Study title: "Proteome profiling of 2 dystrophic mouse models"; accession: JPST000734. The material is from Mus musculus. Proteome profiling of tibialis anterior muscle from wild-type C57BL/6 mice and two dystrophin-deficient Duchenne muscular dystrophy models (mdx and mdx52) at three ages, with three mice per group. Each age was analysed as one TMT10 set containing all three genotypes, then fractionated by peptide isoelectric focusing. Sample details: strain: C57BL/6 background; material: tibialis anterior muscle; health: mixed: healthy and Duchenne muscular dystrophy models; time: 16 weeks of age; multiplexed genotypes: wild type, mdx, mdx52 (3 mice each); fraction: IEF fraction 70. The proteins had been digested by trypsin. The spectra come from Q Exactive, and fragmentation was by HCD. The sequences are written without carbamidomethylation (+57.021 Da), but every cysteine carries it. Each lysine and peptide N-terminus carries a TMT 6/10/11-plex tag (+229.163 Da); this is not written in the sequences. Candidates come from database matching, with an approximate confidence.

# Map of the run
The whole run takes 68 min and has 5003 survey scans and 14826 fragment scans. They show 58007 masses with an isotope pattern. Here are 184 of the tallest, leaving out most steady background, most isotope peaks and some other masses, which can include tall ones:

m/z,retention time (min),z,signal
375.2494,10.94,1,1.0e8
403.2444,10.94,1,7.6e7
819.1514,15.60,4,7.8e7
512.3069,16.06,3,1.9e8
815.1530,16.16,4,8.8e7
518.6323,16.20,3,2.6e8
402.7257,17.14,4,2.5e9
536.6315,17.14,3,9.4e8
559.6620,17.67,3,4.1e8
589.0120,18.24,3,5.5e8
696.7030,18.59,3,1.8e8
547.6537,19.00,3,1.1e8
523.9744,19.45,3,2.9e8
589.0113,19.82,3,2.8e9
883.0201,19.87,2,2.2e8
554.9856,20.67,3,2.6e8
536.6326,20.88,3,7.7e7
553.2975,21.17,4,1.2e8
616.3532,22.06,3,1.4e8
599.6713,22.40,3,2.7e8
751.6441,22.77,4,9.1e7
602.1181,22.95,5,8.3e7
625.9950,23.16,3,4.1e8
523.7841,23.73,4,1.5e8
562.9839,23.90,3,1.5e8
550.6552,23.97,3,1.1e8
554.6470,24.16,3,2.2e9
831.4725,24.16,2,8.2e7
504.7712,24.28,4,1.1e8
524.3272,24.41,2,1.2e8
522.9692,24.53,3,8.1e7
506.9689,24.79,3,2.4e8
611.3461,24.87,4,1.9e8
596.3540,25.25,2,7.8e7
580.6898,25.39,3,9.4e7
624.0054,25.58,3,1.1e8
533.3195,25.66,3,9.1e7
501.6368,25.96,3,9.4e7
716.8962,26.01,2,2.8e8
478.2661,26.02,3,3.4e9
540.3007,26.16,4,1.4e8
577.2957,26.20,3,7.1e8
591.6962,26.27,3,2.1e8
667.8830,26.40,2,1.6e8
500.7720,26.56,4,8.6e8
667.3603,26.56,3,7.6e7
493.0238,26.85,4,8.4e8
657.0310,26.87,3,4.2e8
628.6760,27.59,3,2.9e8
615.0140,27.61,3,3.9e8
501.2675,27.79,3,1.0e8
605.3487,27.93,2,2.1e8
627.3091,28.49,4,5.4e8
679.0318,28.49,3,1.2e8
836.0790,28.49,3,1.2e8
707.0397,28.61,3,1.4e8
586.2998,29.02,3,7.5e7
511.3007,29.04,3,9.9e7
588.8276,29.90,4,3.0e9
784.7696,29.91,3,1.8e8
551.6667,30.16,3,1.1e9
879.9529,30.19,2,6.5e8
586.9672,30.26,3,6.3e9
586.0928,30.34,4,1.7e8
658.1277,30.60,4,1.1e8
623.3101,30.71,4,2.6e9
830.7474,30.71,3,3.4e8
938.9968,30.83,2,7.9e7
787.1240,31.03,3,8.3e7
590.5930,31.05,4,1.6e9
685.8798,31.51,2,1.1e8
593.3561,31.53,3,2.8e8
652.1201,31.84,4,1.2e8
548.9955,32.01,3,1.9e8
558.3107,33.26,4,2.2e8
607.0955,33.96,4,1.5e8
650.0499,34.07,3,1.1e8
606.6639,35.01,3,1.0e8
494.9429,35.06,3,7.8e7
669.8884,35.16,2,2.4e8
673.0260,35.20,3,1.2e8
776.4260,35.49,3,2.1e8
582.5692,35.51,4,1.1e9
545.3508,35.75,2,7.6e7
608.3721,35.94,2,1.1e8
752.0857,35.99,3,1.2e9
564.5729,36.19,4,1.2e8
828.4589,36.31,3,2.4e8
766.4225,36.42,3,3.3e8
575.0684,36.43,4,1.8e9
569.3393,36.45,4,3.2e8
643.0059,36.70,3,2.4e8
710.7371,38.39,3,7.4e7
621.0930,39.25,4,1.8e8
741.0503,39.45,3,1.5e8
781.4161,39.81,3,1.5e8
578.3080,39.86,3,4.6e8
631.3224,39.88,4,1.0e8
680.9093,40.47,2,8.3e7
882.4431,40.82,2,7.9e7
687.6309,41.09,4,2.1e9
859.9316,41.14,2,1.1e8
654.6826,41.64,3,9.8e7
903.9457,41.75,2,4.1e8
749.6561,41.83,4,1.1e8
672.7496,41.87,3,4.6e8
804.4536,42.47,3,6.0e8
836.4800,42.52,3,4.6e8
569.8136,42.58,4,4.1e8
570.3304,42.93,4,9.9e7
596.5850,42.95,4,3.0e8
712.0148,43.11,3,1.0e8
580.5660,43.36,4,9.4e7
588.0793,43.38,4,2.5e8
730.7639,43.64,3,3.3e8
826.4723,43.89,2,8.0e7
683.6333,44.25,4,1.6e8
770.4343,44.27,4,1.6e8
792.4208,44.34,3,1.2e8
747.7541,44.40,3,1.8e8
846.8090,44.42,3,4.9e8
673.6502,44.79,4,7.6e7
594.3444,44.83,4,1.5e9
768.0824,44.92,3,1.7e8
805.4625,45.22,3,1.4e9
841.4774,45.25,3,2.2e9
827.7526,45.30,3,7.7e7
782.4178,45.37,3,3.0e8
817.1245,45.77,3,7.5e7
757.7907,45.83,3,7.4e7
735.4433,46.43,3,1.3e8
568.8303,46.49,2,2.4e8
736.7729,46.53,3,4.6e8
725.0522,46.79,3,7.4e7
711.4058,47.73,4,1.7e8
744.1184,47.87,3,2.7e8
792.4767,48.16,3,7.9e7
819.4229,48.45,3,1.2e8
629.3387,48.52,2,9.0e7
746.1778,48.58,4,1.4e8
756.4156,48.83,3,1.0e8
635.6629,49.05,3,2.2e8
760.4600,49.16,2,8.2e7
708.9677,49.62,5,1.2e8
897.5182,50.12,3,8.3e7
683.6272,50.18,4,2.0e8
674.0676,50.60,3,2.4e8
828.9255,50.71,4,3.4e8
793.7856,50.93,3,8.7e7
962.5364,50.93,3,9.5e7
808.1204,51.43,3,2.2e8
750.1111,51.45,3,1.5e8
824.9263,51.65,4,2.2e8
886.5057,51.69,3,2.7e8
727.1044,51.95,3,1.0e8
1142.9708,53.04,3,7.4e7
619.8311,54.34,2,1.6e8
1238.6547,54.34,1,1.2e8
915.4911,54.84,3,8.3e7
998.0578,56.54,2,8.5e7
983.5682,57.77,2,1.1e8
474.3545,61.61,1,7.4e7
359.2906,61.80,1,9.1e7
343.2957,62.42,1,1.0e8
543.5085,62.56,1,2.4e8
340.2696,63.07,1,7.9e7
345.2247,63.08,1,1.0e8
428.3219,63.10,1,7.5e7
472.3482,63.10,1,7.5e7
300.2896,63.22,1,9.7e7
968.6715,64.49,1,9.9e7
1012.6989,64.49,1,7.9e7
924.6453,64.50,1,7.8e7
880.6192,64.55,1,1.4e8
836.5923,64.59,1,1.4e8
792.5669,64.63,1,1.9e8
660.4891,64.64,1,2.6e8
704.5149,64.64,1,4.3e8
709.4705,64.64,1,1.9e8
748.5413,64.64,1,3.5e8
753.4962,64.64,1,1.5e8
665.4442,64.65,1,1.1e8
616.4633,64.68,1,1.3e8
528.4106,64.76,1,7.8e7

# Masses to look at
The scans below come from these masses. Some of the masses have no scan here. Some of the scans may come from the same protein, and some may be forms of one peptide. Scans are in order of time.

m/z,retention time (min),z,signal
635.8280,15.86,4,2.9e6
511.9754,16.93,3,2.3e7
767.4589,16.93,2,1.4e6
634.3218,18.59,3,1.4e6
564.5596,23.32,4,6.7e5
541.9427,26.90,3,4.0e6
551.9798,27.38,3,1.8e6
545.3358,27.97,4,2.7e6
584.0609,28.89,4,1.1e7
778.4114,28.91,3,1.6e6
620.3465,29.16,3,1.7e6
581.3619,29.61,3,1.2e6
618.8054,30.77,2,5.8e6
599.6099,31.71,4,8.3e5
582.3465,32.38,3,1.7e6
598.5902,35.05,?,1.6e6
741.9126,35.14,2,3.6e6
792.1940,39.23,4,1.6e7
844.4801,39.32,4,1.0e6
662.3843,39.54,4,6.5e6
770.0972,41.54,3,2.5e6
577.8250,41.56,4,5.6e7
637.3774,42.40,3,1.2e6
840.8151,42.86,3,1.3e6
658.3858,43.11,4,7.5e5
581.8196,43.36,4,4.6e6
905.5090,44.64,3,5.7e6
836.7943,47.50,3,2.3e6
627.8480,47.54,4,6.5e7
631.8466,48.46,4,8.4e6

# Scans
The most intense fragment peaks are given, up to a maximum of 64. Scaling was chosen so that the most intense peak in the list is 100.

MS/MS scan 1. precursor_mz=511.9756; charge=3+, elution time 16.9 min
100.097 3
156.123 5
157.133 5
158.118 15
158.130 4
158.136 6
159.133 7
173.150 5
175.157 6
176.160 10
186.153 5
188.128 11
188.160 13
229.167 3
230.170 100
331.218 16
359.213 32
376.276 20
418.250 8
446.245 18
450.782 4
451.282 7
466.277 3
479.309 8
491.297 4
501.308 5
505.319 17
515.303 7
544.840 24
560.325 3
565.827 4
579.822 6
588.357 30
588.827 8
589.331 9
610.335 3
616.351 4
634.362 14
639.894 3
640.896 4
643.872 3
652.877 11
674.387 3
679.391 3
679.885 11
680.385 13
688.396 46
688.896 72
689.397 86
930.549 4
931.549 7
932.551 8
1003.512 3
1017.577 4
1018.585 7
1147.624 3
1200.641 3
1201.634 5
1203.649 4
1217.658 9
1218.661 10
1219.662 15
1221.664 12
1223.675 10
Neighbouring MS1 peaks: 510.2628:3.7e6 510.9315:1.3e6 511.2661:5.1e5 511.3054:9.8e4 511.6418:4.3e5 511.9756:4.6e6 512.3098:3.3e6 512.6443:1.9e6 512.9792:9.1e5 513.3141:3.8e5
ID: ESPKEEK, 95%
Protein: Neurofilament medium polypeptide (Nefm, P08553)
Ions assigned: 230.170 (whole tag), 331.218 (a1), 359.213 (b1), 376.276 (y1), 418.250 (a2), 446.245 (b2), 450.782 (b4(2+)), 505.319 (y2), 515.303 (b5(2+)), 544.840 (y5(2+)), 579.822 (b6(2+)), 588.357 (y6(2+)), 616.351 (y3-18), 634.362 (y3)

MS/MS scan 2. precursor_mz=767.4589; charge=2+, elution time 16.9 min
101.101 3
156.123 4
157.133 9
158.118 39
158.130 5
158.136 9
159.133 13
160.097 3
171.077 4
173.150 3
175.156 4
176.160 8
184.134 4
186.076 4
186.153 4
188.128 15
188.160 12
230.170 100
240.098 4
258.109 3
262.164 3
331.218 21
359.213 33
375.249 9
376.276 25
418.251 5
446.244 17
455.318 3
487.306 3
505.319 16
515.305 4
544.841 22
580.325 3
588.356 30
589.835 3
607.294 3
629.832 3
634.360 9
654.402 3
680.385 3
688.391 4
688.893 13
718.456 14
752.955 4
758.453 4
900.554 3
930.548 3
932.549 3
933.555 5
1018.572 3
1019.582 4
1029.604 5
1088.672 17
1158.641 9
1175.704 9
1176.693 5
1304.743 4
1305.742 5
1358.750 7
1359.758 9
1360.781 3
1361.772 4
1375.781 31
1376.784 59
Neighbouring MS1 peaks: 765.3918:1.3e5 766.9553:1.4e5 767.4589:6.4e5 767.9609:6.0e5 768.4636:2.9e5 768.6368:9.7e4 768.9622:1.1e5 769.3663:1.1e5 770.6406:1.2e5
The same neutral mass as scan 1, in a different charge state and at about the same time. Shared peaks include that scan's b1, b2, b5(2+), y1, y2, y3, y5(2+) and y6(2+).
ID: ESPKEEK, 90%
Protein: Neurofilament medium polypeptide (Nefm, P08553)
Ions assigned: 230.170 (whole tag), 331.218 (a1), 359.213 (b1), 376.276 (y1), 418.251 (a2), 446.244 (b2), 487.306 (y2-18), 505.319 (y2), 515.305 (b5(2+)), 544.841 (y5(2+)), 588.356 (y6(2+)), 634.360 (y3), 758.453 (precursor-18(2+)), 900.554 (b4), 1029.604 (b5), 1088.672 (y5), 1158.641 (b6), 1175.704 (y6)

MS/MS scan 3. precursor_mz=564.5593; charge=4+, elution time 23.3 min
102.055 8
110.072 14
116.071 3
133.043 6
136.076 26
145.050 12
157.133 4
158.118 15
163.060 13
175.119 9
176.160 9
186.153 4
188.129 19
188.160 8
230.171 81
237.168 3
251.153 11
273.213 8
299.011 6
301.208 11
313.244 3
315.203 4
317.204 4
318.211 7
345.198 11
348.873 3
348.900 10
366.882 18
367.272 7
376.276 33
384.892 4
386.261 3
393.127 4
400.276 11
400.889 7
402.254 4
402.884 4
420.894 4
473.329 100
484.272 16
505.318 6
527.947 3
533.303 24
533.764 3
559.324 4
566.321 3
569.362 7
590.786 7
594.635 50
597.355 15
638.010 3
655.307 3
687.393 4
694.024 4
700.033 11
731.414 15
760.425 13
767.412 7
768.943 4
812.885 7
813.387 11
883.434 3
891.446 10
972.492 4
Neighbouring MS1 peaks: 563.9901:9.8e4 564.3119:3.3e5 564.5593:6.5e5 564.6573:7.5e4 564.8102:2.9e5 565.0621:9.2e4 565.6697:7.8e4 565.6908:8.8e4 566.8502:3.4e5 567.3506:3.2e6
ID: DRLYCENEKDPK with an M+1 precursor, 99%
Protein: Isoleucine--tRNA ligase, mitochondrial (Iars2, Q8BIJ6)
Ions assigned: 102.055 (imm E), 133.043 (imm C(cam)), 136.076 (imm Y), 230.171 (whole tag), 237.168 (y2(2+)), 251.153 (b2(2+)), 317.204 (a1), 345.198 (b1), 376.276 (y1), 473.329 (y2), 484.272 (b2-17), 533.764 (b6(2+)), 590.786 (b7(2+)), 594.635 (b10(3+)), 597.355 (b3-17), 655.307 (b8(2+)), 760.425 (b4-17), 891.446 (b10(2+))

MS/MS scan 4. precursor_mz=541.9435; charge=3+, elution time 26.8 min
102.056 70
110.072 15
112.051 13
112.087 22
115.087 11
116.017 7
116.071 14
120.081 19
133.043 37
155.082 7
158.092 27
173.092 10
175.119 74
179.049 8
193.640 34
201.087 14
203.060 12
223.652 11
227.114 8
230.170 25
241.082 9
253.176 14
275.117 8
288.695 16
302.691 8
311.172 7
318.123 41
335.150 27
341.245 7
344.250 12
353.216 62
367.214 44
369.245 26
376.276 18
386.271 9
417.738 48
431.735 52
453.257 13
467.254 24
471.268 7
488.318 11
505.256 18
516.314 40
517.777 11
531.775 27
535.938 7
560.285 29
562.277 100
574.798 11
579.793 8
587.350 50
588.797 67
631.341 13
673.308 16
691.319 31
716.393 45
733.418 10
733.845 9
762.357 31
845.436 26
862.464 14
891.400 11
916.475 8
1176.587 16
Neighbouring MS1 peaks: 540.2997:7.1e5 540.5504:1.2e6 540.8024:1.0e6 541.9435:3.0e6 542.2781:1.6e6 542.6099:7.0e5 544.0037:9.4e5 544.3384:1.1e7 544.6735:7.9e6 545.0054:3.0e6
ID: RFAEEAEGGLCR, 99%
Protein: Striated muscle-specific serine/threonine-protein kinase (Speg, Q62407)
Ions assigned: 102.056 (imm E), 112.087 (imm R-17), 120.081 (imm F), 133.043 (imm C(cam)), 158.092 (y1-17), 173.092 (internal-AE-28), 175.119 (y1), 193.640 (b1(2+)), 201.087 (internal-AE), 230.170 (whole tag), 302.691 (b3(2+)), 318.123 (y2-17), 335.150 (y2), 367.214 (b4(2+)), 386.271 (b1), 431.735 (b5(2+)), 467.254 (b6(2+)), 505.256 (y4), 516.314 (b2-17), 531.775 (b7(2+)), 535.938 (precursor-18(3+)), 560.285 (b8(2+)), 562.277 (y5), 579.793 (b9-18(2+)), 587.350 (b3-17), 588.797 (b9(2+)), 673.308 (y6-18), 691.319 (y6), 716.393 (b4-17), 733.418 (b4), 762.357 (y7), 845.436 (b5-17), 862.464 (b5), 891.400 (y8), 916.475 (b6-17), 1176.587 (b9)

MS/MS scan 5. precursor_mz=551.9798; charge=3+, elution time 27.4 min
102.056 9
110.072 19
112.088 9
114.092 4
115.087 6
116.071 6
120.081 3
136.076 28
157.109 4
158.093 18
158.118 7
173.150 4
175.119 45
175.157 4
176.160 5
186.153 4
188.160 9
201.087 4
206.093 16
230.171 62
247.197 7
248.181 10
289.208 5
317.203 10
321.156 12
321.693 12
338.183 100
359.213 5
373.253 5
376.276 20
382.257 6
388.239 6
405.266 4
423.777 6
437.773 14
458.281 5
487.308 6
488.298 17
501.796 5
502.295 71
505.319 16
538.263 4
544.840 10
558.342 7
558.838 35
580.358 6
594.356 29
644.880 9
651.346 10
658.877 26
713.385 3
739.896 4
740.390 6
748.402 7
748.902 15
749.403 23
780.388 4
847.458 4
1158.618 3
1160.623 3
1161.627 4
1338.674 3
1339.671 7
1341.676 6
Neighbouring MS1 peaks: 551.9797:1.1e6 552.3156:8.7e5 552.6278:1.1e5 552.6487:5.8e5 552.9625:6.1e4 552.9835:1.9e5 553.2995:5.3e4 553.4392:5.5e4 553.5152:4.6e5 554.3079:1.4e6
ID: SAKEEIAEYR, 99%
Protein: Neurofilament medium polypeptide (Nefm, P08553)
Ions assigned: 102.056 (imm E), 112.088 (imm R-17), 136.076 (imm Y), 157.109 (y1-18), 158.093 (y1-17), 175.119 (y1), 201.087 (internal-AE), 230.171 (whole tag), 289.208 (a1), 317.203 (b1), 321.156 (y2-17), 338.183 (y2), 373.253 (b3(2+)), 388.239 (b2), 437.773 (b4(2+)), 487.308 (internal-KE), 502.295 (b5(2+)), 538.263 (y4), 558.342 (internal-AKE), 558.838 (b6(2+)), 594.356 (b7(2+)), 651.346 (y5), 658.877 (b8(2+)), 780.388 (y6)

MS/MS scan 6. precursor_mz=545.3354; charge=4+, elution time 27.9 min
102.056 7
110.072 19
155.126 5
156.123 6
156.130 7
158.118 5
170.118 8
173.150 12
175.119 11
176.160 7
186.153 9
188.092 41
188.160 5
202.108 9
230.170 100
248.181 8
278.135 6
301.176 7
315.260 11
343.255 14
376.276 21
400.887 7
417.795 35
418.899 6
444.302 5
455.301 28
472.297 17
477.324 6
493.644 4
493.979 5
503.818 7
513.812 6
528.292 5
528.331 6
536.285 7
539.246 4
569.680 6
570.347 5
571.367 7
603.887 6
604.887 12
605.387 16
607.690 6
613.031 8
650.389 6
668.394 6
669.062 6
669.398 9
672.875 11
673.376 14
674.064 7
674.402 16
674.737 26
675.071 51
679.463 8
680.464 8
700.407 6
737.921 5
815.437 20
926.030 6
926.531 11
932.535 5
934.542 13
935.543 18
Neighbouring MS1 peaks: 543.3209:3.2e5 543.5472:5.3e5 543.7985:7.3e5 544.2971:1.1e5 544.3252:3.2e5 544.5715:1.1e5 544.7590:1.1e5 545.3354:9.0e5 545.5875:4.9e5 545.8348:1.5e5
ID: LEVEN(+0.98)KGDKTK, 99%
Protein: Myomesin-1 (Myom1, Q62234)
Ions assigned: 102.056 (imm E), 230.170 (whole tag), 315.260 (a1), 343.255 (b1), 376.276 (y1), 417.795 (y3(2+)), 444.302 (a2), 455.301 (y6(3+)), 472.297 (b2), 477.324 (y2), 493.644 (y7(3+)), 493.979 (y7(3+) 13C), 503.818 (y5(2+)), 569.680 (y9(3+)), 571.367 (b3), 672.875 (b8(2+)), 673.376 (b8(2+) 13C), 700.407 (b4), 815.437 (b5)

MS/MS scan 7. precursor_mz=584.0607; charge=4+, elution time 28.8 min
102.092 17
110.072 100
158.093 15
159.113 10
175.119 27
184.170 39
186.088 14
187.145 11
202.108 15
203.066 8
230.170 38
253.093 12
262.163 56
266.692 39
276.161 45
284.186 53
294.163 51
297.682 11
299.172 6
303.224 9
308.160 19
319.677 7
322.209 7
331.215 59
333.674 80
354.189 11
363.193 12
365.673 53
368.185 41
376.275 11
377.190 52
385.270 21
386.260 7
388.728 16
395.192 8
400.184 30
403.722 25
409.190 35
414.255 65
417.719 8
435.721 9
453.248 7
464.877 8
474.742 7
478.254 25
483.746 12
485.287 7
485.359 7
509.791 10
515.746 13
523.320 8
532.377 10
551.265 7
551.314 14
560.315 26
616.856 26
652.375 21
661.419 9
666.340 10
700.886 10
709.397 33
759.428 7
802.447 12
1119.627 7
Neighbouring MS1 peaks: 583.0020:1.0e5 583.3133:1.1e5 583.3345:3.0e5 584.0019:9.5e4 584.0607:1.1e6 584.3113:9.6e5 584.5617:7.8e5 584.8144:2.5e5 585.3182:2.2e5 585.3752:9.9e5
ID: TM(+15.99)HDSVNALTLEDEKR, 99%
Protein: VPS35 endosomal protein-sorting factor-like (Vps35l, Q8BWQ6)
Ions assigned: 110.072 (imm H), 158.093 (y1-17), 175.119 (y1), 186.088 (internal-NA), 203.066 (internal-DS), 230.170 (whole tag), 253.093 (internal-HD), 266.692 (y2(2+)), 299.172 (internal-NAL), 303.224 (a1), 308.160 (b3(2+)), 322.209 (y3-18(2+)), 331.215 (b1), 365.673 (b4(2+)), 388.728 (y4(2+)), 400.184 (b5-18(2+)), 409.190 (b5(2+)), 414.255 (b2-64), 453.248 (y5(2+)), 478.254 (b2), 509.791 (y6(2+)), 515.746 (b7(2+)), 532.377 (y2), 551.265 (b8(2+)), 551.314 (y7-18(2+)), 560.315 (y7(2+)), 616.856 (y8(2+)), 652.375 (y9(2+)), 661.419 (y3), 666.340 (b4-64), 700.886 (y10-17(2+)), 709.397 (y10(2+)), 802.447 (y12(2+)), 1119.627 (y7)

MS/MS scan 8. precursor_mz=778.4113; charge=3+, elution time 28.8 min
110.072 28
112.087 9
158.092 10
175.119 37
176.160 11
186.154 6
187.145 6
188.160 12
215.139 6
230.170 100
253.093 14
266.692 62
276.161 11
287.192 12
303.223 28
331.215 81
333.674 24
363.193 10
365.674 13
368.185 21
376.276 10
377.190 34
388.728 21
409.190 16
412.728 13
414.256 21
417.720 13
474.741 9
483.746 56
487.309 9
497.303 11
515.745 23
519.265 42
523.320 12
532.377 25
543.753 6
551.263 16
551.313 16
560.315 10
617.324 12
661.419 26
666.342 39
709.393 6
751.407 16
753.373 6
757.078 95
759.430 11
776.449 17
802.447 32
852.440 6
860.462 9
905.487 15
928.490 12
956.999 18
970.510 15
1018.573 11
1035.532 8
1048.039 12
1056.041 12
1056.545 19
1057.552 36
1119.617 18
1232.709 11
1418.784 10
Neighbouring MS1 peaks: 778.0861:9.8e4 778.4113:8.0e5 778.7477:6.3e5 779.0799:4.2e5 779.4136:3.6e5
Same neutral mass as scan 7, at another charge and at about the same time. The peaks in common include that scan's y2, y2(2+), y3, y4(2+), y7, y7(2+), y10(2+) and y12(2+).
ID: TM(+15.99)HDSVNALTLEDEKR, 99%
Protein: VPS35 endosomal protein-sorting factor-like (Vps35l, Q8BWQ6)
Ions assigned: 110.072 (imm H), 112.087 (imm R-17), 158.092 (y1-17), 175.119 (y1), 187.145 (internal-LT-28), 215.139 (internal-LT), 230.170 (whole tag), 253.093 (internal-HD), 266.692 (y2(2+)), 303.223 (a1), 331.215 (b1), 365.674 (b4(2+)), 388.728 (y4(2+)), 409.190 (b5(2+)), 414.256 (b2-64), 487.309 (internal-EK), 515.745 (b7(2+)), 532.377 (y2), 551.263 (b8(2+)), 551.313 (y7-18(2+)), 560.315 (y7(2+)), 661.419 (y3), 666.342 (b4-64), 709.393 (y10(2+)), 753.373 (b5-64), 757.078 (precursor-64(3+)), 776.449 (y4), 802.447 (y12(2+)), 852.440 (b6-64), 905.487 (y5), 928.490 (y14(2+)), 1018.573 (y6), 1119.617 (y7), 1232.709 (y8)

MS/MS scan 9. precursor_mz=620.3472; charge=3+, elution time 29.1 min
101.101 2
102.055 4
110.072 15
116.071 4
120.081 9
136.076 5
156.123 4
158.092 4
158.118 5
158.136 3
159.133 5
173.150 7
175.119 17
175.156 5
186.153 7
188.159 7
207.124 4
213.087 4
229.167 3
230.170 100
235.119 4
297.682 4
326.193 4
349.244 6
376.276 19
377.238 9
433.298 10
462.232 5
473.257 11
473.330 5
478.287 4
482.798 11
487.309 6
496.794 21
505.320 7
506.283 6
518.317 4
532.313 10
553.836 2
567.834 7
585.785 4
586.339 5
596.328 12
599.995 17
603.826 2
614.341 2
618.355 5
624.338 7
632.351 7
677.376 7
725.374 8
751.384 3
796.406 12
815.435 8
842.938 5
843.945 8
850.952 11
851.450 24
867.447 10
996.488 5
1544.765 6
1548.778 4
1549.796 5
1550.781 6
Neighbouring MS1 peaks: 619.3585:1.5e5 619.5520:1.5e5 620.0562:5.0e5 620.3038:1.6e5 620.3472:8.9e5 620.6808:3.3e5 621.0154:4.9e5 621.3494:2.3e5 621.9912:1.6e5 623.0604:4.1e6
ID: FEKEAAEM(+31.99)GK, 90%
Protein: Elongation factor 1-alpha 2 (Eef1a2, P62631) (or a close relative)
Ions assigned: 102.055 (imm E), 120.081 (imm F), 230.170 (whole tag), 349.244 (a1), 376.276 (y1), 377.238 (b1), 433.298 (y2), 478.287 (a2), 496.794 (b4(2+)), 506.283 (b2), 532.313 (b5(2+)), 567.834 (b6(2+)), 596.328 (y3), 614.341 (precursor-18(3+)), 632.351 (b7(2+)), 677.376 (y8(2+)), 725.374 (y4), 796.406 (y5), 867.447 (y6), 996.488 (y7)

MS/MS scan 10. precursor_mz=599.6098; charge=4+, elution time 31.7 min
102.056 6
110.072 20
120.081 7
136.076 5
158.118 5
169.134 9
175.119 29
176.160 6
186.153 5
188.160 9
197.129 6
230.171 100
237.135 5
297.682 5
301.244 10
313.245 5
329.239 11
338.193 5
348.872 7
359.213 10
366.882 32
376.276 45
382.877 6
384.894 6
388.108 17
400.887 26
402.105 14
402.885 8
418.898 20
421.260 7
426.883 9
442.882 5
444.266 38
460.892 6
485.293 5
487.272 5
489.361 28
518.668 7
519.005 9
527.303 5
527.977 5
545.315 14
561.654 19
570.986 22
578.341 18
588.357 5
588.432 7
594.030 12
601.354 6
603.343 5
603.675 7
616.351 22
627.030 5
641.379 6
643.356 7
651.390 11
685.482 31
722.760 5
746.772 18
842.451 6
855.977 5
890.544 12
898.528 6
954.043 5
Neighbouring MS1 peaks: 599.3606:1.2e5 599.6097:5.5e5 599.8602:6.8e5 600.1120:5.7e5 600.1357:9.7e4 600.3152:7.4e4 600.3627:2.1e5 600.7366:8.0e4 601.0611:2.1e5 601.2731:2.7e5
ID: VDTAPEKPREEPVLK, 99%
Protein: Histone-lysine N-methyltransferase NSD3 (Nsd3, Q6P2L6)
Ions assigned: 102.056 (imm E), 230.171 (whole tag), 301.244 (a1), 329.239 (b1), 376.276 (y1), 444.266 (b2), 489.361 (y2), 518.668 (y9(3+)), 519.005 (y9(3+) 13C), 527.303 (b3-18), 527.977 (b10(3+)), 545.315 (b3), 570.986 (b11(3+)), 588.357 (a4), 588.432 (y3), 594.030 (y11(3+)), 603.343 (b12(3+)), 603.675 (b12(3+) 13C), 616.351 (b4), 651.390 (y13(3+)), 685.482 (y4), 842.451 (b6), 855.977 (b11(2+)), 890.544 (y11(2+)), 954.043 (b13(2+))

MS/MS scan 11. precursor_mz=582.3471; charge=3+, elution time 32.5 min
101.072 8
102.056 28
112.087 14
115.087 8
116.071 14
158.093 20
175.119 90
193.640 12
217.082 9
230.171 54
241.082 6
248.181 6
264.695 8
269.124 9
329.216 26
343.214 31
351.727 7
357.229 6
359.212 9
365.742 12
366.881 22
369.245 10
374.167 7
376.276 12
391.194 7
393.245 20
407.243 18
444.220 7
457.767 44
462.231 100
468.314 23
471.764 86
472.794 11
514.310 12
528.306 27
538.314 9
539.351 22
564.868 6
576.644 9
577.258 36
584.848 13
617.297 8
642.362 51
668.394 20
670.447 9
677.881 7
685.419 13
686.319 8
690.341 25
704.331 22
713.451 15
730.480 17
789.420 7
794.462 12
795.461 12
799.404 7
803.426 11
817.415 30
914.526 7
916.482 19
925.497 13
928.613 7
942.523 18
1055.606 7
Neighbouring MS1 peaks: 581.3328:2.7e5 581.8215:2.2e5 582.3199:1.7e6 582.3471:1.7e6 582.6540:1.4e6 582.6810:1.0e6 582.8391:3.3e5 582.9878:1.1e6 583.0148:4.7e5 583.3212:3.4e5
ID: EEESLVVPTKR, 99%
Protein: Uncharacterized protein C19orf47 homolog (Q8R3Y5)
Ions assigned: 102.056 (imm E), 112.087 (imm R-17), 158.093 (y1-17), 175.119 (y1), 230.171 (whole tag), 357.229 (y4-17(2+)), 359.212 (b1), 365.742 (y4(2+)), 564.868 (y8(2+)), 617.297 (b3), 686.319 (b4-18), 704.331 (b4), 713.451 (y4-17), 730.480 (y4), 789.420 (a5), 799.404 (b5-18), 817.415 (b5), 916.482 (b6), 928.613 (y6)
Probable second peptide in the scan: RVAEQELLDASER, 3+, precursor 582.32. Ions: 391.194 (y3), 462.231 (y4), 577.258 (y5), 685.419 (b4), 690.341 (y6), 803.426 (y7), 942.523 (b6), 1055.606 (b7)

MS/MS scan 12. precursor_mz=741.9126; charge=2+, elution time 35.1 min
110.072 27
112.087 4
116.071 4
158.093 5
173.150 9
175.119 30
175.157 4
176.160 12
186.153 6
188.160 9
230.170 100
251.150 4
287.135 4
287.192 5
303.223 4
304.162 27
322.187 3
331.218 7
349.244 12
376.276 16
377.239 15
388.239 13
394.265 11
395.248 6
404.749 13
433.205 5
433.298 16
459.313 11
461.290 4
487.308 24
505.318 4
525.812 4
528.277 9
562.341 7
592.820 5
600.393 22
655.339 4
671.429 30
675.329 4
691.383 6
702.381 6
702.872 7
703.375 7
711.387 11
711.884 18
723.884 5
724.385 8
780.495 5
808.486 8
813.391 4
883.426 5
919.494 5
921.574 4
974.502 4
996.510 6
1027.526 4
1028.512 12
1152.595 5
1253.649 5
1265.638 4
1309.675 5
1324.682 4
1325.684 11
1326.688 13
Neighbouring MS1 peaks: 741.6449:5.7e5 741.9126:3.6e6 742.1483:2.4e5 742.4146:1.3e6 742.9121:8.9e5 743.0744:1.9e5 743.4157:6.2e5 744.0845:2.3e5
ID: TGVLAHLEEER, 99%
Protein: Myosin-11 (Myh11, O08638)
Ions assigned: 110.072 (imm H), 112.087 (imm R-17), 158.093 (y1-17), 175.119 (y1), 230.170 (whole tag), 287.135 (y2-17), 303.223 (a1), 304.162 (y2), 322.187 (internal-LAH), 331.218 (b1), 388.239 (b2), 404.749 (b6(2+)), 433.205 (y3), 459.313 (a3), 461.290 (b7(2+)), 487.308 (b3), 525.812 (b8(2+)), 600.393 (b4), 671.429 (b5), 675.329 (y5), 780.495 (a6), 808.486 (b6), 883.426 (y7), 921.574 (b7), 996.510 (y8), 1152.595 (y10)

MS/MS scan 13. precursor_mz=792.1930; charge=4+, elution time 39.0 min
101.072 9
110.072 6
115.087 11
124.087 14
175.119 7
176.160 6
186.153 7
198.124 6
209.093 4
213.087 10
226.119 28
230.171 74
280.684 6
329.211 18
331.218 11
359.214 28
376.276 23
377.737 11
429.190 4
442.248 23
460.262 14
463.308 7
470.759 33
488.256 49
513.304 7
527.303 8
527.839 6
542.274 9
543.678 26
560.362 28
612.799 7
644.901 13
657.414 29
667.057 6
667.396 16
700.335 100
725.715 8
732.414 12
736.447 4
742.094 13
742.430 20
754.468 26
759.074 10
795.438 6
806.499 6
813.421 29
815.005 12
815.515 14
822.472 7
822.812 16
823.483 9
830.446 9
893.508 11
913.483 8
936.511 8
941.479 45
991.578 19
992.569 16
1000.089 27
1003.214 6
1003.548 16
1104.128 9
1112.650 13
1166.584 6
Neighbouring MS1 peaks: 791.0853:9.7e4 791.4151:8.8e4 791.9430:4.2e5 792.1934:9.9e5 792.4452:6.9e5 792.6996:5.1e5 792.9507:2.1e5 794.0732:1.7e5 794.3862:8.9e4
ID: EEPDLQPQPASDALRPRPALPPPSK with an M+1 precursor, 99%
Protein: Striated muscle-specific serine/threonine-protein kinase (Speg, Q62407)
Ions assigned: 101.072 (imm Q), 198.124 (internal-QP-28), 213.087 (internal-PD), 226.119 (internal-QP), 230.171 (whole tag), 280.684 (y3(2+)), 329.211 (y4(2+)), 331.218 (a1), 359.214 (b1), 376.276 (y1), 377.737 (y5(2+)), 460.262 (a2), 463.308 (y2), 488.256 (b2), 543.678 (y13(3+)), 560.362 (y3), 644.901 (y10(2+)), 657.414 (y4), 667.057 (y17(3+)), 667.396 (y17(3+) 13C), 700.335 (b4), 742.094 (y19(3+)), 742.430 (y19(3+) 13C), 754.468 (y5), 806.499 (y13-17(2+)), 813.421 (b5), 815.005 (y13(2+)), 822.472 (y21(3+)), 822.812 (y21(3+) 13C), 913.483 (a6), 941.479 (b6), 991.578 (y17-17(2+)), 1000.089 (y17(2+)), 1104.128 (y19-17(2+)), 1112.650 (y19(2+)), 1166.584 (b8)

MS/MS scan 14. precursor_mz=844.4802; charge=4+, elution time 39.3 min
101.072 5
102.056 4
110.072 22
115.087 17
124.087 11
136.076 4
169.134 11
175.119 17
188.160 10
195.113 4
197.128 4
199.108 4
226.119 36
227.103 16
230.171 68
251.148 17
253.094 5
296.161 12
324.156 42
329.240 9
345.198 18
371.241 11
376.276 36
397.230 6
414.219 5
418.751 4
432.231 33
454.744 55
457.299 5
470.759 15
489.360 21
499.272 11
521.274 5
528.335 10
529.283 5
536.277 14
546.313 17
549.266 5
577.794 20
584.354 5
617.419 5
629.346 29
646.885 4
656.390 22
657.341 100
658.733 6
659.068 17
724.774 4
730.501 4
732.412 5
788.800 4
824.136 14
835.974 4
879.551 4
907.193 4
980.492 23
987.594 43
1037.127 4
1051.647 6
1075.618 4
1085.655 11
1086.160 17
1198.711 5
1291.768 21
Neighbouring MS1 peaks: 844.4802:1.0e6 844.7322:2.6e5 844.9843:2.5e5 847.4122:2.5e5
ID: DSPQPPEPQPVPEKVPE(+14.02)PKPEPVR, 80%
Protein: Striated muscle-specific serine/threonine-protein kinase (Speg, Q62407), if the peptide is right
Ions assigned: 101.072 (imm Q), 102.056 (imm E), 175.119 (y1), 230.171 (whole tag), 324.156 (internal-PPE), 345.198 (b1), 371.241 (y3), 414.219 (b2-18), 432.231 (b2), 529.283 (b3), 549.266 (internal-PQPPE), 629.346 (a4), 657.341 (b4), 658.733 (y13(3+)), 879.551 (internal-PVPEKV), 980.492 (b7), 987.594 (y13(2+)), 1037.127 (y14(2+)), 1051.647 (y7), 1085.655 (y15(2+)), 1086.160 (y15(2+) 13C), 1291.768 (y9)

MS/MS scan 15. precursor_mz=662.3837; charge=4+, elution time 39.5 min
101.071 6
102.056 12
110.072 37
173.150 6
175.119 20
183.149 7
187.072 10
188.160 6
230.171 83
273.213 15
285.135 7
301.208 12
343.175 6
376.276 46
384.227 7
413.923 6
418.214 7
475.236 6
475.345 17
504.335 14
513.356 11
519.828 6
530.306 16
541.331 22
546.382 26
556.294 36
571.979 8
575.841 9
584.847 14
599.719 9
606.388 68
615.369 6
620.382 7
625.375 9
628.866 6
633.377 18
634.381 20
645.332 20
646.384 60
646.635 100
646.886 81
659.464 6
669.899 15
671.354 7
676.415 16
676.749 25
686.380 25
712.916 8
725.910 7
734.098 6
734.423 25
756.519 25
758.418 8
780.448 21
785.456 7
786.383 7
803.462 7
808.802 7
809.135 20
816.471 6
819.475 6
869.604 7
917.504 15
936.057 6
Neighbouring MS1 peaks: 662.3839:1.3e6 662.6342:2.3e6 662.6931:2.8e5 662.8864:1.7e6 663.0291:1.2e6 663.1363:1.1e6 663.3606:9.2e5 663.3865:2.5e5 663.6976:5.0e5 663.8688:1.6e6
ID: AM(+15.99)GDTEIKDGERLPLAVK, 99%
Protein: Coatomer subunit beta' (Copb2, O55029)
Ions assigned: 102.056 (imm E), 230.171 (whole tag), 273.213 (a1), 301.208 (b1), 343.175 (internal-GER), 376.276 (y1), 475.345 (y2), 513.356 (y7(2+)), 546.382 (y3), 556.294 (b4-64), 599.719 (y12(3+)), 606.388 (y9(2+)), 646.384 (precursor-64(4+)), 646.635 (precursor-64(4+) 13C), 646.886 (precursor-64(4+) 13C2), 659.464 (y4), 676.415 (y14(3+)), 676.749 (y14(3+) 13C), 756.519 (y5), 786.383 (b6-64), 869.604 (y6)

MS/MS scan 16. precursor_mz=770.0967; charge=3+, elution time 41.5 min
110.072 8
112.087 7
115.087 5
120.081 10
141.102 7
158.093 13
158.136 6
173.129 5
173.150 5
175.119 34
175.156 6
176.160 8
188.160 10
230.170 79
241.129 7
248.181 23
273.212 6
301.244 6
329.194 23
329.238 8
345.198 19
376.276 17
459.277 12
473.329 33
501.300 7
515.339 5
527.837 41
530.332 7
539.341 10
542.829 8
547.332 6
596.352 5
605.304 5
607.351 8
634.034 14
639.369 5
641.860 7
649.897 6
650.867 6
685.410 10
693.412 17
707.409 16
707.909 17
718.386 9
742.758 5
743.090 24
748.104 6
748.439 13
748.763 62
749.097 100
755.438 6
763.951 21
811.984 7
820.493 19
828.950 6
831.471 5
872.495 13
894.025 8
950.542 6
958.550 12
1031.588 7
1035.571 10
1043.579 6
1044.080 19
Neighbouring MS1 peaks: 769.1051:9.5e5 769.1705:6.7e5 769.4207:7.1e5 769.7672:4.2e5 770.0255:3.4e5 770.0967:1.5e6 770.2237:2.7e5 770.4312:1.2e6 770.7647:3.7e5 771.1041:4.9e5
ID: DRPKEESLLLFEAM(+15.99)R, 99%
Protein: Glutamine--tRNA ligase (Qars1, Q8BML9)
Ions assigned: 112.087 (imm R-17), 120.081 (imm F), 158.093 (y1-17), 175.119 (y1), 230.170 (whole tag), 329.194 (y3-64), 345.198 (b1), 501.300 (b2), 542.829 (b5(2+)), 605.304 (y5-64), 607.351 (b6(2+)), 641.860 (b7-18(2+)), 650.867 (b7(2+)), 707.409 (b8(2+)), 707.909 (b8(2+) 13C), 718.386 (y6-64), 748.763 (precursor-64(3+)), 749.097 (precursor-64(3+) 13C), 755.438 (b9-17(2+)), 763.951 (b9(2+)), 811.984 (b10-17(2+)), 820.493 (b10(2+)), 831.471 (y7-64), 894.025 (b11(2+)), 958.550 (b12(2+)), 1031.588 (y9-64)

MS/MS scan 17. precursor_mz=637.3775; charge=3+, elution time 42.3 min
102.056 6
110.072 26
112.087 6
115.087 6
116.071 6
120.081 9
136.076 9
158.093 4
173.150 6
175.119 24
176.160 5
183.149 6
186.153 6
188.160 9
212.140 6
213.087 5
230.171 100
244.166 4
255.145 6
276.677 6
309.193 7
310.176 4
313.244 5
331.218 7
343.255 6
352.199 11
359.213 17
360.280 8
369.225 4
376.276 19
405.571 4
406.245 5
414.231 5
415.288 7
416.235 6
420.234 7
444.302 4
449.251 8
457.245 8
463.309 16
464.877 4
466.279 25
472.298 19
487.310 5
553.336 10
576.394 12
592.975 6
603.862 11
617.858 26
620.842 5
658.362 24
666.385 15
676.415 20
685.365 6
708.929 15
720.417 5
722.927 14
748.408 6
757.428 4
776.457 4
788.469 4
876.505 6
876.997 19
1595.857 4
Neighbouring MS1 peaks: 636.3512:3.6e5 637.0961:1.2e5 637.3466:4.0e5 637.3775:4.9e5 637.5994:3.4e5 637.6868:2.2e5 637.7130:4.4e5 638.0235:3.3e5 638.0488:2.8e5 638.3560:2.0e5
ID: ELFEKEPLPPPR, 99%
Protein: Pre-mRNA-splicing factor ISY1 homolog (Isy1, Q69ZQ2)
Ions assigned: 102.056 (imm E), 112.087 (imm R-17), 120.081 (imm F), 158.093 (y1-17), 175.119 (y1), 230.171 (whole tag), 255.145 (y2-17), 331.218 (a1), 352.199 (y3-17), 359.213 (b1), 369.225 (y3), 444.302 (a2), 449.251 (y4-17), 466.279 (y4), 472.298 (b2), 553.336 (b5(2+)), 617.858 (b6(2+)), 666.385 (b7(2+)), 676.415 (y6), 720.417 (a4), 722.927 (b8(2+)), 748.408 (b4), 776.457 (y11(2+))

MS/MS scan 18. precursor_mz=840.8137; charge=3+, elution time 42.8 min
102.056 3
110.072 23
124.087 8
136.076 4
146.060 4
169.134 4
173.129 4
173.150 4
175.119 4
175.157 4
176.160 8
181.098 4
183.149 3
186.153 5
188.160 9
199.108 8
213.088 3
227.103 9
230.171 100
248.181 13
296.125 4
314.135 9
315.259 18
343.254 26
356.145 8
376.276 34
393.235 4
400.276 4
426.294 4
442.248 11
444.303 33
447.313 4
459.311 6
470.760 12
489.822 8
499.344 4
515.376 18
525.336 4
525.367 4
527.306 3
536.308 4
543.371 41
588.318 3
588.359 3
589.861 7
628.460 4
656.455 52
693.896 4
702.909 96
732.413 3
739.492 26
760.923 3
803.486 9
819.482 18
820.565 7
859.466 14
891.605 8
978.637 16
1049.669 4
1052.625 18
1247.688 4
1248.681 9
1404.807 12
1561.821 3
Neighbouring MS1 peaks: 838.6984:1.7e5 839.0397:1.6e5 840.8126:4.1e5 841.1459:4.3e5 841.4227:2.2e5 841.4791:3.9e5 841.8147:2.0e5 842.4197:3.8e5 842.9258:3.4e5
ID: LTVLM(+15.99)PTDPEEASASKK, 99%
Protein: Protein mono-ADP-ribosyltransferase PARP14 (Parp14, Q2EMV9)
Ions assigned: 102.056 (imm E), 181.098 (internal-PT-18), 199.108 (internal-PT), 213.088 (internal-DP), 227.103 (internal-PE), 230.171 (whole tag), 296.125 (internal-PTD-18), 314.135 (internal-PTD), 315.259 (a1), 343.254 (b1), 356.145 (internal-PEE), 376.276 (y1), 426.294 (b2-18), 444.303 (b2), 489.822 (y5(2+)), 515.376 (a3), 525.336 (y6(2+)), 543.371 (b3), 589.861 (y7(2+)), 628.460 (a4), 656.455 (b4), 702.909 (y9(2+)), 739.492 (b5-64), 803.486 (b5), 819.482 (precursor-64(3+)), 820.565 (y3), 859.466 (y12(2+)), 891.605 (y4), 978.637 (y5), 1049.669 (y6), 1052.625 (b8-64), 1404.807 (y9)

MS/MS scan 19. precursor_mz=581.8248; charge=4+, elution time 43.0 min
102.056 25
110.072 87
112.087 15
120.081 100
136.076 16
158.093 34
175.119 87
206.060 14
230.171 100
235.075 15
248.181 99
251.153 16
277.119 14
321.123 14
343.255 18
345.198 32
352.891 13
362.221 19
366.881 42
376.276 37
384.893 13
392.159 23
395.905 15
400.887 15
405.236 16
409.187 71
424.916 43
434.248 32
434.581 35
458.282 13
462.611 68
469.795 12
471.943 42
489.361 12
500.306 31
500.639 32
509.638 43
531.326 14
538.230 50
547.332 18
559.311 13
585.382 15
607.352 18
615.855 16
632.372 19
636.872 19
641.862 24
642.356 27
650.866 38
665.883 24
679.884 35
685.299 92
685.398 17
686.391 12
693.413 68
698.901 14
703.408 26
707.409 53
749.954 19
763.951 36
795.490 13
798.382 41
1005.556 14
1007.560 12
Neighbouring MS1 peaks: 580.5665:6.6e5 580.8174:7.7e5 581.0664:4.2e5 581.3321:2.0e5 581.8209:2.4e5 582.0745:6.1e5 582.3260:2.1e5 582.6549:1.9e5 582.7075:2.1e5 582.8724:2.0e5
Against scan 16, the neutral mass is about 16.00 Da heavier. Shared peaks include that scan's b1, b6(2+), b7(2+), b8(2+), b9(2+) and y1.
ID: DRPKEESLLLFEAM(+31.99)R, 85%
Protein: Glutamine--tRNA ligase (Qars1, Q8BML9)
Ions assigned: 102.056 (imm E), 112.087 (imm R-17), 120.081 (imm F), 158.093 (y1-17), 175.119 (y1), 230.171 (whole tag), 235.075 (internal-AM(+31.99)), 251.153 (b2(2+)), 277.119 (internal-FE), 321.123 (y2-17), 345.198 (b1), 362.221 (b5(3+)), 392.159 (y3-17), 405.236 (b6(3+)), 409.187 (y3), 434.248 (b7(3+)), 434.581 (b7(3+) 13C), 469.795 (b4-17(2+)), 471.943 (b8(3+)), 509.638 (b9(3+)), 538.230 (y4), 547.332 (b10(3+)), 607.352 (b6(2+)), 641.862 (b7-18(2+)), 642.356 (b7-17(2+)), 650.866 (b7(2+)), 685.299 (y5), 698.901 (b8-17(2+)), 707.409 (b8(2+)), 763.951 (b9(2+)), 798.382 (y6)

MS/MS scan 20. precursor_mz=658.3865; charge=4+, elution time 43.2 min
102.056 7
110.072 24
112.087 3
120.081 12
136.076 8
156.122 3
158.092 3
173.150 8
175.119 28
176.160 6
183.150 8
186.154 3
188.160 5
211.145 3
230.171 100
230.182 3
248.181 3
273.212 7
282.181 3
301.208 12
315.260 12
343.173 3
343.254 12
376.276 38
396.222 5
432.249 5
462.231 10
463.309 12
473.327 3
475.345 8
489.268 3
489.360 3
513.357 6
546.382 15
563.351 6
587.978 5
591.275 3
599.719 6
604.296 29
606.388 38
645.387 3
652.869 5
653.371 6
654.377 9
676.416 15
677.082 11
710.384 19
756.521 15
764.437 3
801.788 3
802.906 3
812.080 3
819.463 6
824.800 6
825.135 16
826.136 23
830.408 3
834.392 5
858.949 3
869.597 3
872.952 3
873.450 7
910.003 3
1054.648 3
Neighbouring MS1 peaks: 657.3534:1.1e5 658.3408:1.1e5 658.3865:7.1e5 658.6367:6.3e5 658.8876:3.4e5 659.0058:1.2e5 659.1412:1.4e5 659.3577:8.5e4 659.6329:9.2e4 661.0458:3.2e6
Compared with scan 15, this peptide measures about 15.99 Da lighter. Recurring here: scan 15's y2, y3, y5, y6, y7(2+), y9(2+), y12(3+) and y14(3+).
ID: AMGDTEIKDGERLPLAVK, 99%
Protein: Coatomer subunit beta' (Copb2, O55029)
Ions assigned: 102.056 (imm E), 112.087 (imm R-17), 230.171 (whole tag), 273.212 (a1), 282.181 (internal-PLA), 301.208 (b1), 343.173 (internal-GER), 376.276 (y1), 432.249 (b2), 475.345 (y2), 489.268 (b3), 513.357 (y7(2+)), 546.382 (y3), 587.978 (b12(3+)), 599.719 (y12(3+)), 604.296 (b4), 606.388 (y9(2+)), 652.869 (b8(2+)), 653.371 (b8(2+) 13C), 676.416 (y14(3+)), 710.384 (b9(2+)), 756.521 (y5), 834.392 (b6), 869.597 (y6), 872.952 (b12-17(2+))

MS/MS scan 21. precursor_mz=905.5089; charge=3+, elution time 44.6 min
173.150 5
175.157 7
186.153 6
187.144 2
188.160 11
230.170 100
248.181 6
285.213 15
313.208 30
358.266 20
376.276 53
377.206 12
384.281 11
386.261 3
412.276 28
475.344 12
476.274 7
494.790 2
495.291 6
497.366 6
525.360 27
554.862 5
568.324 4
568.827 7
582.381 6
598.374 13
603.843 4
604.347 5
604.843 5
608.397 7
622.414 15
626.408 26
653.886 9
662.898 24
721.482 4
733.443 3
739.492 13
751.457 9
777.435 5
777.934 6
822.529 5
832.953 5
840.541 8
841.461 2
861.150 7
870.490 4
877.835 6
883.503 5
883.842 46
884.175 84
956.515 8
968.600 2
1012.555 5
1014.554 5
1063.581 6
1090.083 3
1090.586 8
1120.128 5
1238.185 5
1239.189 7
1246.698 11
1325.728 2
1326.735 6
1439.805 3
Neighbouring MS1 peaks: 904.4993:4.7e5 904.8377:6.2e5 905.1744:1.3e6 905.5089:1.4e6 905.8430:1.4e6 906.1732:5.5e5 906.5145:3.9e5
ID: M(+15.99)VLTLTQQNDESKEFVK with an M+1 precursor, 98%
Protein: Pericentriolar material 1 protein (Pcm1, Q9R0L6)
Ions assigned: 230.170 (whole tag), 358.266 (y1-18), 376.276 (y1), 377.206 (b1), 412.276 (b2-64), 475.344 (y2), 476.274 (b2), 525.360 (b3-64), 554.862 (y5(2+)), 598.374 (y6(2+)), 622.414 (y3), 626.408 (b4-64), 653.886 (y7-18(2+)), 662.898 (y7(2+)), 733.443 (y4-18), 739.492 (b5-64), 751.457 (y4), 777.435 (y9(2+)), 777.934 (y9(2+) 13C), 832.953 (y10-17(2+)), 840.541 (b6-64), 841.461 (y10(2+)), 883.842 (precursor-64(3+)), 884.175 (precursor-64(3+) 13C), 968.600 (b7-64), 1012.555 (y13(2+)), 1325.728 (b10-64), 1326.735 (b10-64 13C), 1439.805 (y8)

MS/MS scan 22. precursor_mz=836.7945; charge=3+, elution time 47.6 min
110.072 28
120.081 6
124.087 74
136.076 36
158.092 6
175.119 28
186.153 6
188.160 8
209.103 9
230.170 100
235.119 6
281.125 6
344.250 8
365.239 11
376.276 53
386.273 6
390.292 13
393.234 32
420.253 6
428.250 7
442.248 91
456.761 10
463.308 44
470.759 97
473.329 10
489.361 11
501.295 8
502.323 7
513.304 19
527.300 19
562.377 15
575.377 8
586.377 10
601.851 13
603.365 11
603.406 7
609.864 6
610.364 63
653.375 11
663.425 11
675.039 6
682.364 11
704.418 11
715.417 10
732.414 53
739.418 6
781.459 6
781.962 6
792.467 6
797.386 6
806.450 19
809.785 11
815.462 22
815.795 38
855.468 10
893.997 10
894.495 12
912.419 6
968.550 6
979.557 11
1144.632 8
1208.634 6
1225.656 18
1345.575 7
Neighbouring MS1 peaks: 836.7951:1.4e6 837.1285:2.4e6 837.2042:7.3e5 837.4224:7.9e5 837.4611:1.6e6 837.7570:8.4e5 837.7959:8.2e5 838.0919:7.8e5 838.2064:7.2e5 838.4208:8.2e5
ID: RDFKVDQEIM(+15.99)NIIQER, 90%
Protein: NADH dehydrogenase [ubiquinone] 1 beta subcomplex subunit 10 (Ndufb10, Q9DCS9)
Ions assigned: 120.081 (imm F), 158.092 (y1-17), 175.119 (y1), 230.170 (whole tag), 386.273 (b1), 501.295 (b2), 527.300 (y4-18), 601.851 (b6-17(2+)), 610.364 (b6(2+)), 815.462 (precursor-64(3+)), 815.795 (precursor-64(3+) 13C), 855.468 (y7-64), 968.550 (y8-64), 1225.656 (y10-64)

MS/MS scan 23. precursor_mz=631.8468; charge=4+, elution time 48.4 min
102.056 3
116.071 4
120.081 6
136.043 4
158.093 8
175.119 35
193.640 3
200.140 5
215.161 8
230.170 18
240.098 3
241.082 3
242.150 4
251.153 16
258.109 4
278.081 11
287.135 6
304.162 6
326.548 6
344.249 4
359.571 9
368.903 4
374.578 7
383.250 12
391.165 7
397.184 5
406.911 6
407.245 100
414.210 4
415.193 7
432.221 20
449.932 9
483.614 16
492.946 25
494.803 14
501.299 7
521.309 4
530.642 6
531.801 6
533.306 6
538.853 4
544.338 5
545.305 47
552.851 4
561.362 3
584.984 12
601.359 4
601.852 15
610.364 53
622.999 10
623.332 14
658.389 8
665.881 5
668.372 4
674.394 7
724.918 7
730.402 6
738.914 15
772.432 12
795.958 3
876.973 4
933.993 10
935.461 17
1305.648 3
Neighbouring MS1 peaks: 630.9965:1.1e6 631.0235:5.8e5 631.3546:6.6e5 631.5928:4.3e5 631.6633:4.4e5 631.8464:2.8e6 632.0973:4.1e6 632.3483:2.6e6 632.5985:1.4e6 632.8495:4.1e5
Relative to scan 22, this peptide measures about 16.00 Da heavier. The peaks in common include that scan's b2, b6(2+) and y1.
ID: RDFKVDQEIM(+31.99)NIIQER, 90%
Protein: NADH dehydrogenase [ubiquinone] 1 beta subcomplex subunit 10 (Ndufb10, Q9DCS9)
Ions assigned: 102.056 (imm E), 120.081 (imm F), 158.093 (y1-17), 175.119 (y1), 193.640 (b1(2+)), 230.170 (whole tag), 240.098 (internal-QE-18), 242.150 (b2-18(2+)), 251.153 (b2(2+)), 258.109 (internal-QE), 278.081 (internal-M(+31.99)N), 287.135 (y2-17), 304.162 (y2), 368.903 (b5(3+)), 391.165 (internal-IM(+31.99)N), 407.245 (b6(3+)), 414.210 (y3-18), 415.193 (y3-17), 432.221 (y3), 449.932 (b7(3+)), 492.946 (b8(3+)), 494.803 (b4-17(2+)), 501.299 (b2), 530.642 (b9(3+)), 544.338 (b5-17(2+)), 545.305 (y4), 552.851 (b5(2+)), 584.984 (b10(3+)), 601.359 (b6-18(2+)), 601.852 (b6-17(2+)), 610.364 (b6(2+)), 622.999 (b11(3+)), 623.332 (b11(3+) 13C), 658.389 (y5), 665.881 (b7-17(2+)), 674.394 (b7(2+)), 730.402 (b8-17(2+)), 738.914 (b8(2+)), 772.432 (y6), 876.973 (b10(2+)), 933.993 (b11(2+)), 935.461 (y7), 1305.648 (y10)

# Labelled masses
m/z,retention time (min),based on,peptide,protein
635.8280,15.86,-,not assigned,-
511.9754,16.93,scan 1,ESPKEEK,Nefm
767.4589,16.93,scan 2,ESPKEEK,Nefm
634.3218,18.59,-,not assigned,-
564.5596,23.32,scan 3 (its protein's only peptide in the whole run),DRLYCENEKDPK with an M+1 precursor,Iars2 (rests on one peptide)
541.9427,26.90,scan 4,RFAEEAEGGLCR,Speg
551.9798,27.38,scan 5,SAKEEIAEYR,Nefm
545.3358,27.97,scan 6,LEVEN(+0.98)KGDKTK,Myom1
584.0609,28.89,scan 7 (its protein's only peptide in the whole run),TM(+15.99)HDSVNALTLEDEKR,Vps35l (rests on one peptide)
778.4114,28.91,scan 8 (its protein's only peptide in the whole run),TM(+15.99)HDSVNALTLEDEKR,Vps35l (rests on one peptide)
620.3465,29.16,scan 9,FEKEAAEM(+31.99)GK,Eef1a2 (or a close relative)
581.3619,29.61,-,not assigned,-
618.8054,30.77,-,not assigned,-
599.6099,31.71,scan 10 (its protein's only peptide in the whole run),VDTAPEKPREEPVLK,Nsd3 (rests on one peptide)
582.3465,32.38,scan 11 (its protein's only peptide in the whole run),EEESLVVPTKR,Uncharacterized protein C19orf47 homolog (Q8R3Y5) (rests on one peptide)
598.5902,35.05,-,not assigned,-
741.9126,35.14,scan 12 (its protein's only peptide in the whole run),TGVLAHLEEER,Myh11 (rests on one peptide)
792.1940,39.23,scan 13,EEPDLQPQPASDALRPRPALPPPSK with an M+1 precursor,Speg
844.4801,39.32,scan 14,DSPQPPEPQPVPEKVPE(+14.02)PKPEPVR (uncertain),"Speg, if the peptide is right"
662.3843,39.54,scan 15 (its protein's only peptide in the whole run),AM(+15.99)GDTEIKDGERLPLAVK,Copb2 (rests on one peptide)
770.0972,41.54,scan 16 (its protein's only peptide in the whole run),DRPKEESLLLFEAM(+15.99)R,Qars1 (rests on one peptide)
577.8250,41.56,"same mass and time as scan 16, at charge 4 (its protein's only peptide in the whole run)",DRPKEESLLLFEAM(+15.99)R,Qars1 (rests on one peptide)
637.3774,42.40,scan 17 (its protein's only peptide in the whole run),ELFEKEPLPPPR,Isy1 (rests on one peptide)
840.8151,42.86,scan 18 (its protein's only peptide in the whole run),LTVLM(+15.99)PTDPEEASASKK,Parp14 (rests on one peptide)
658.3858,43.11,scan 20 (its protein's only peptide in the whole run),AMGDTEIKDGERLPLAVK,Copb2 (rests on one peptide)
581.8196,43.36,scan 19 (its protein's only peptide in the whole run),DRPKEESLLLFEAM(+31.99)R,Qars1 (rests on one peptide)
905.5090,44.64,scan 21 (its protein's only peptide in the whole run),M(+15.99)VLTLTQQNDESKEFVK with an M+1 precursor,Pcm1 (rests on one peptide)
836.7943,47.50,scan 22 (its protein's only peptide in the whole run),RDFKVDQEIM(+15.99)NIIQER,Ndufb10 (rests on one peptide)
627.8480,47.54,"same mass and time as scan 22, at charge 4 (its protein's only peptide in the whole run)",RDFKVDQEIM(+15.99)NIIQER,Ndufb10 (rests on one peptide)
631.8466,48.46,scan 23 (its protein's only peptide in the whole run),RDFKVDQEIM(+31.99)NIIQER,Ndufb10 (rests on one peptide)

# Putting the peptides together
- Scans 1, 2 and 5: 2 peptides of Neurofilament medium polypeptide (Nefm, P08553). These scans cover residues 310-319 and 644-650 of its 848 residues.
- Scans 4 and 13: 2 peptides of Striated muscle-specific serine/threonine-protein kinase (Speg, Q62407). These scans cover residues 284-308 and 920-931 of its 3262 residues. Scan 14 may belong here too.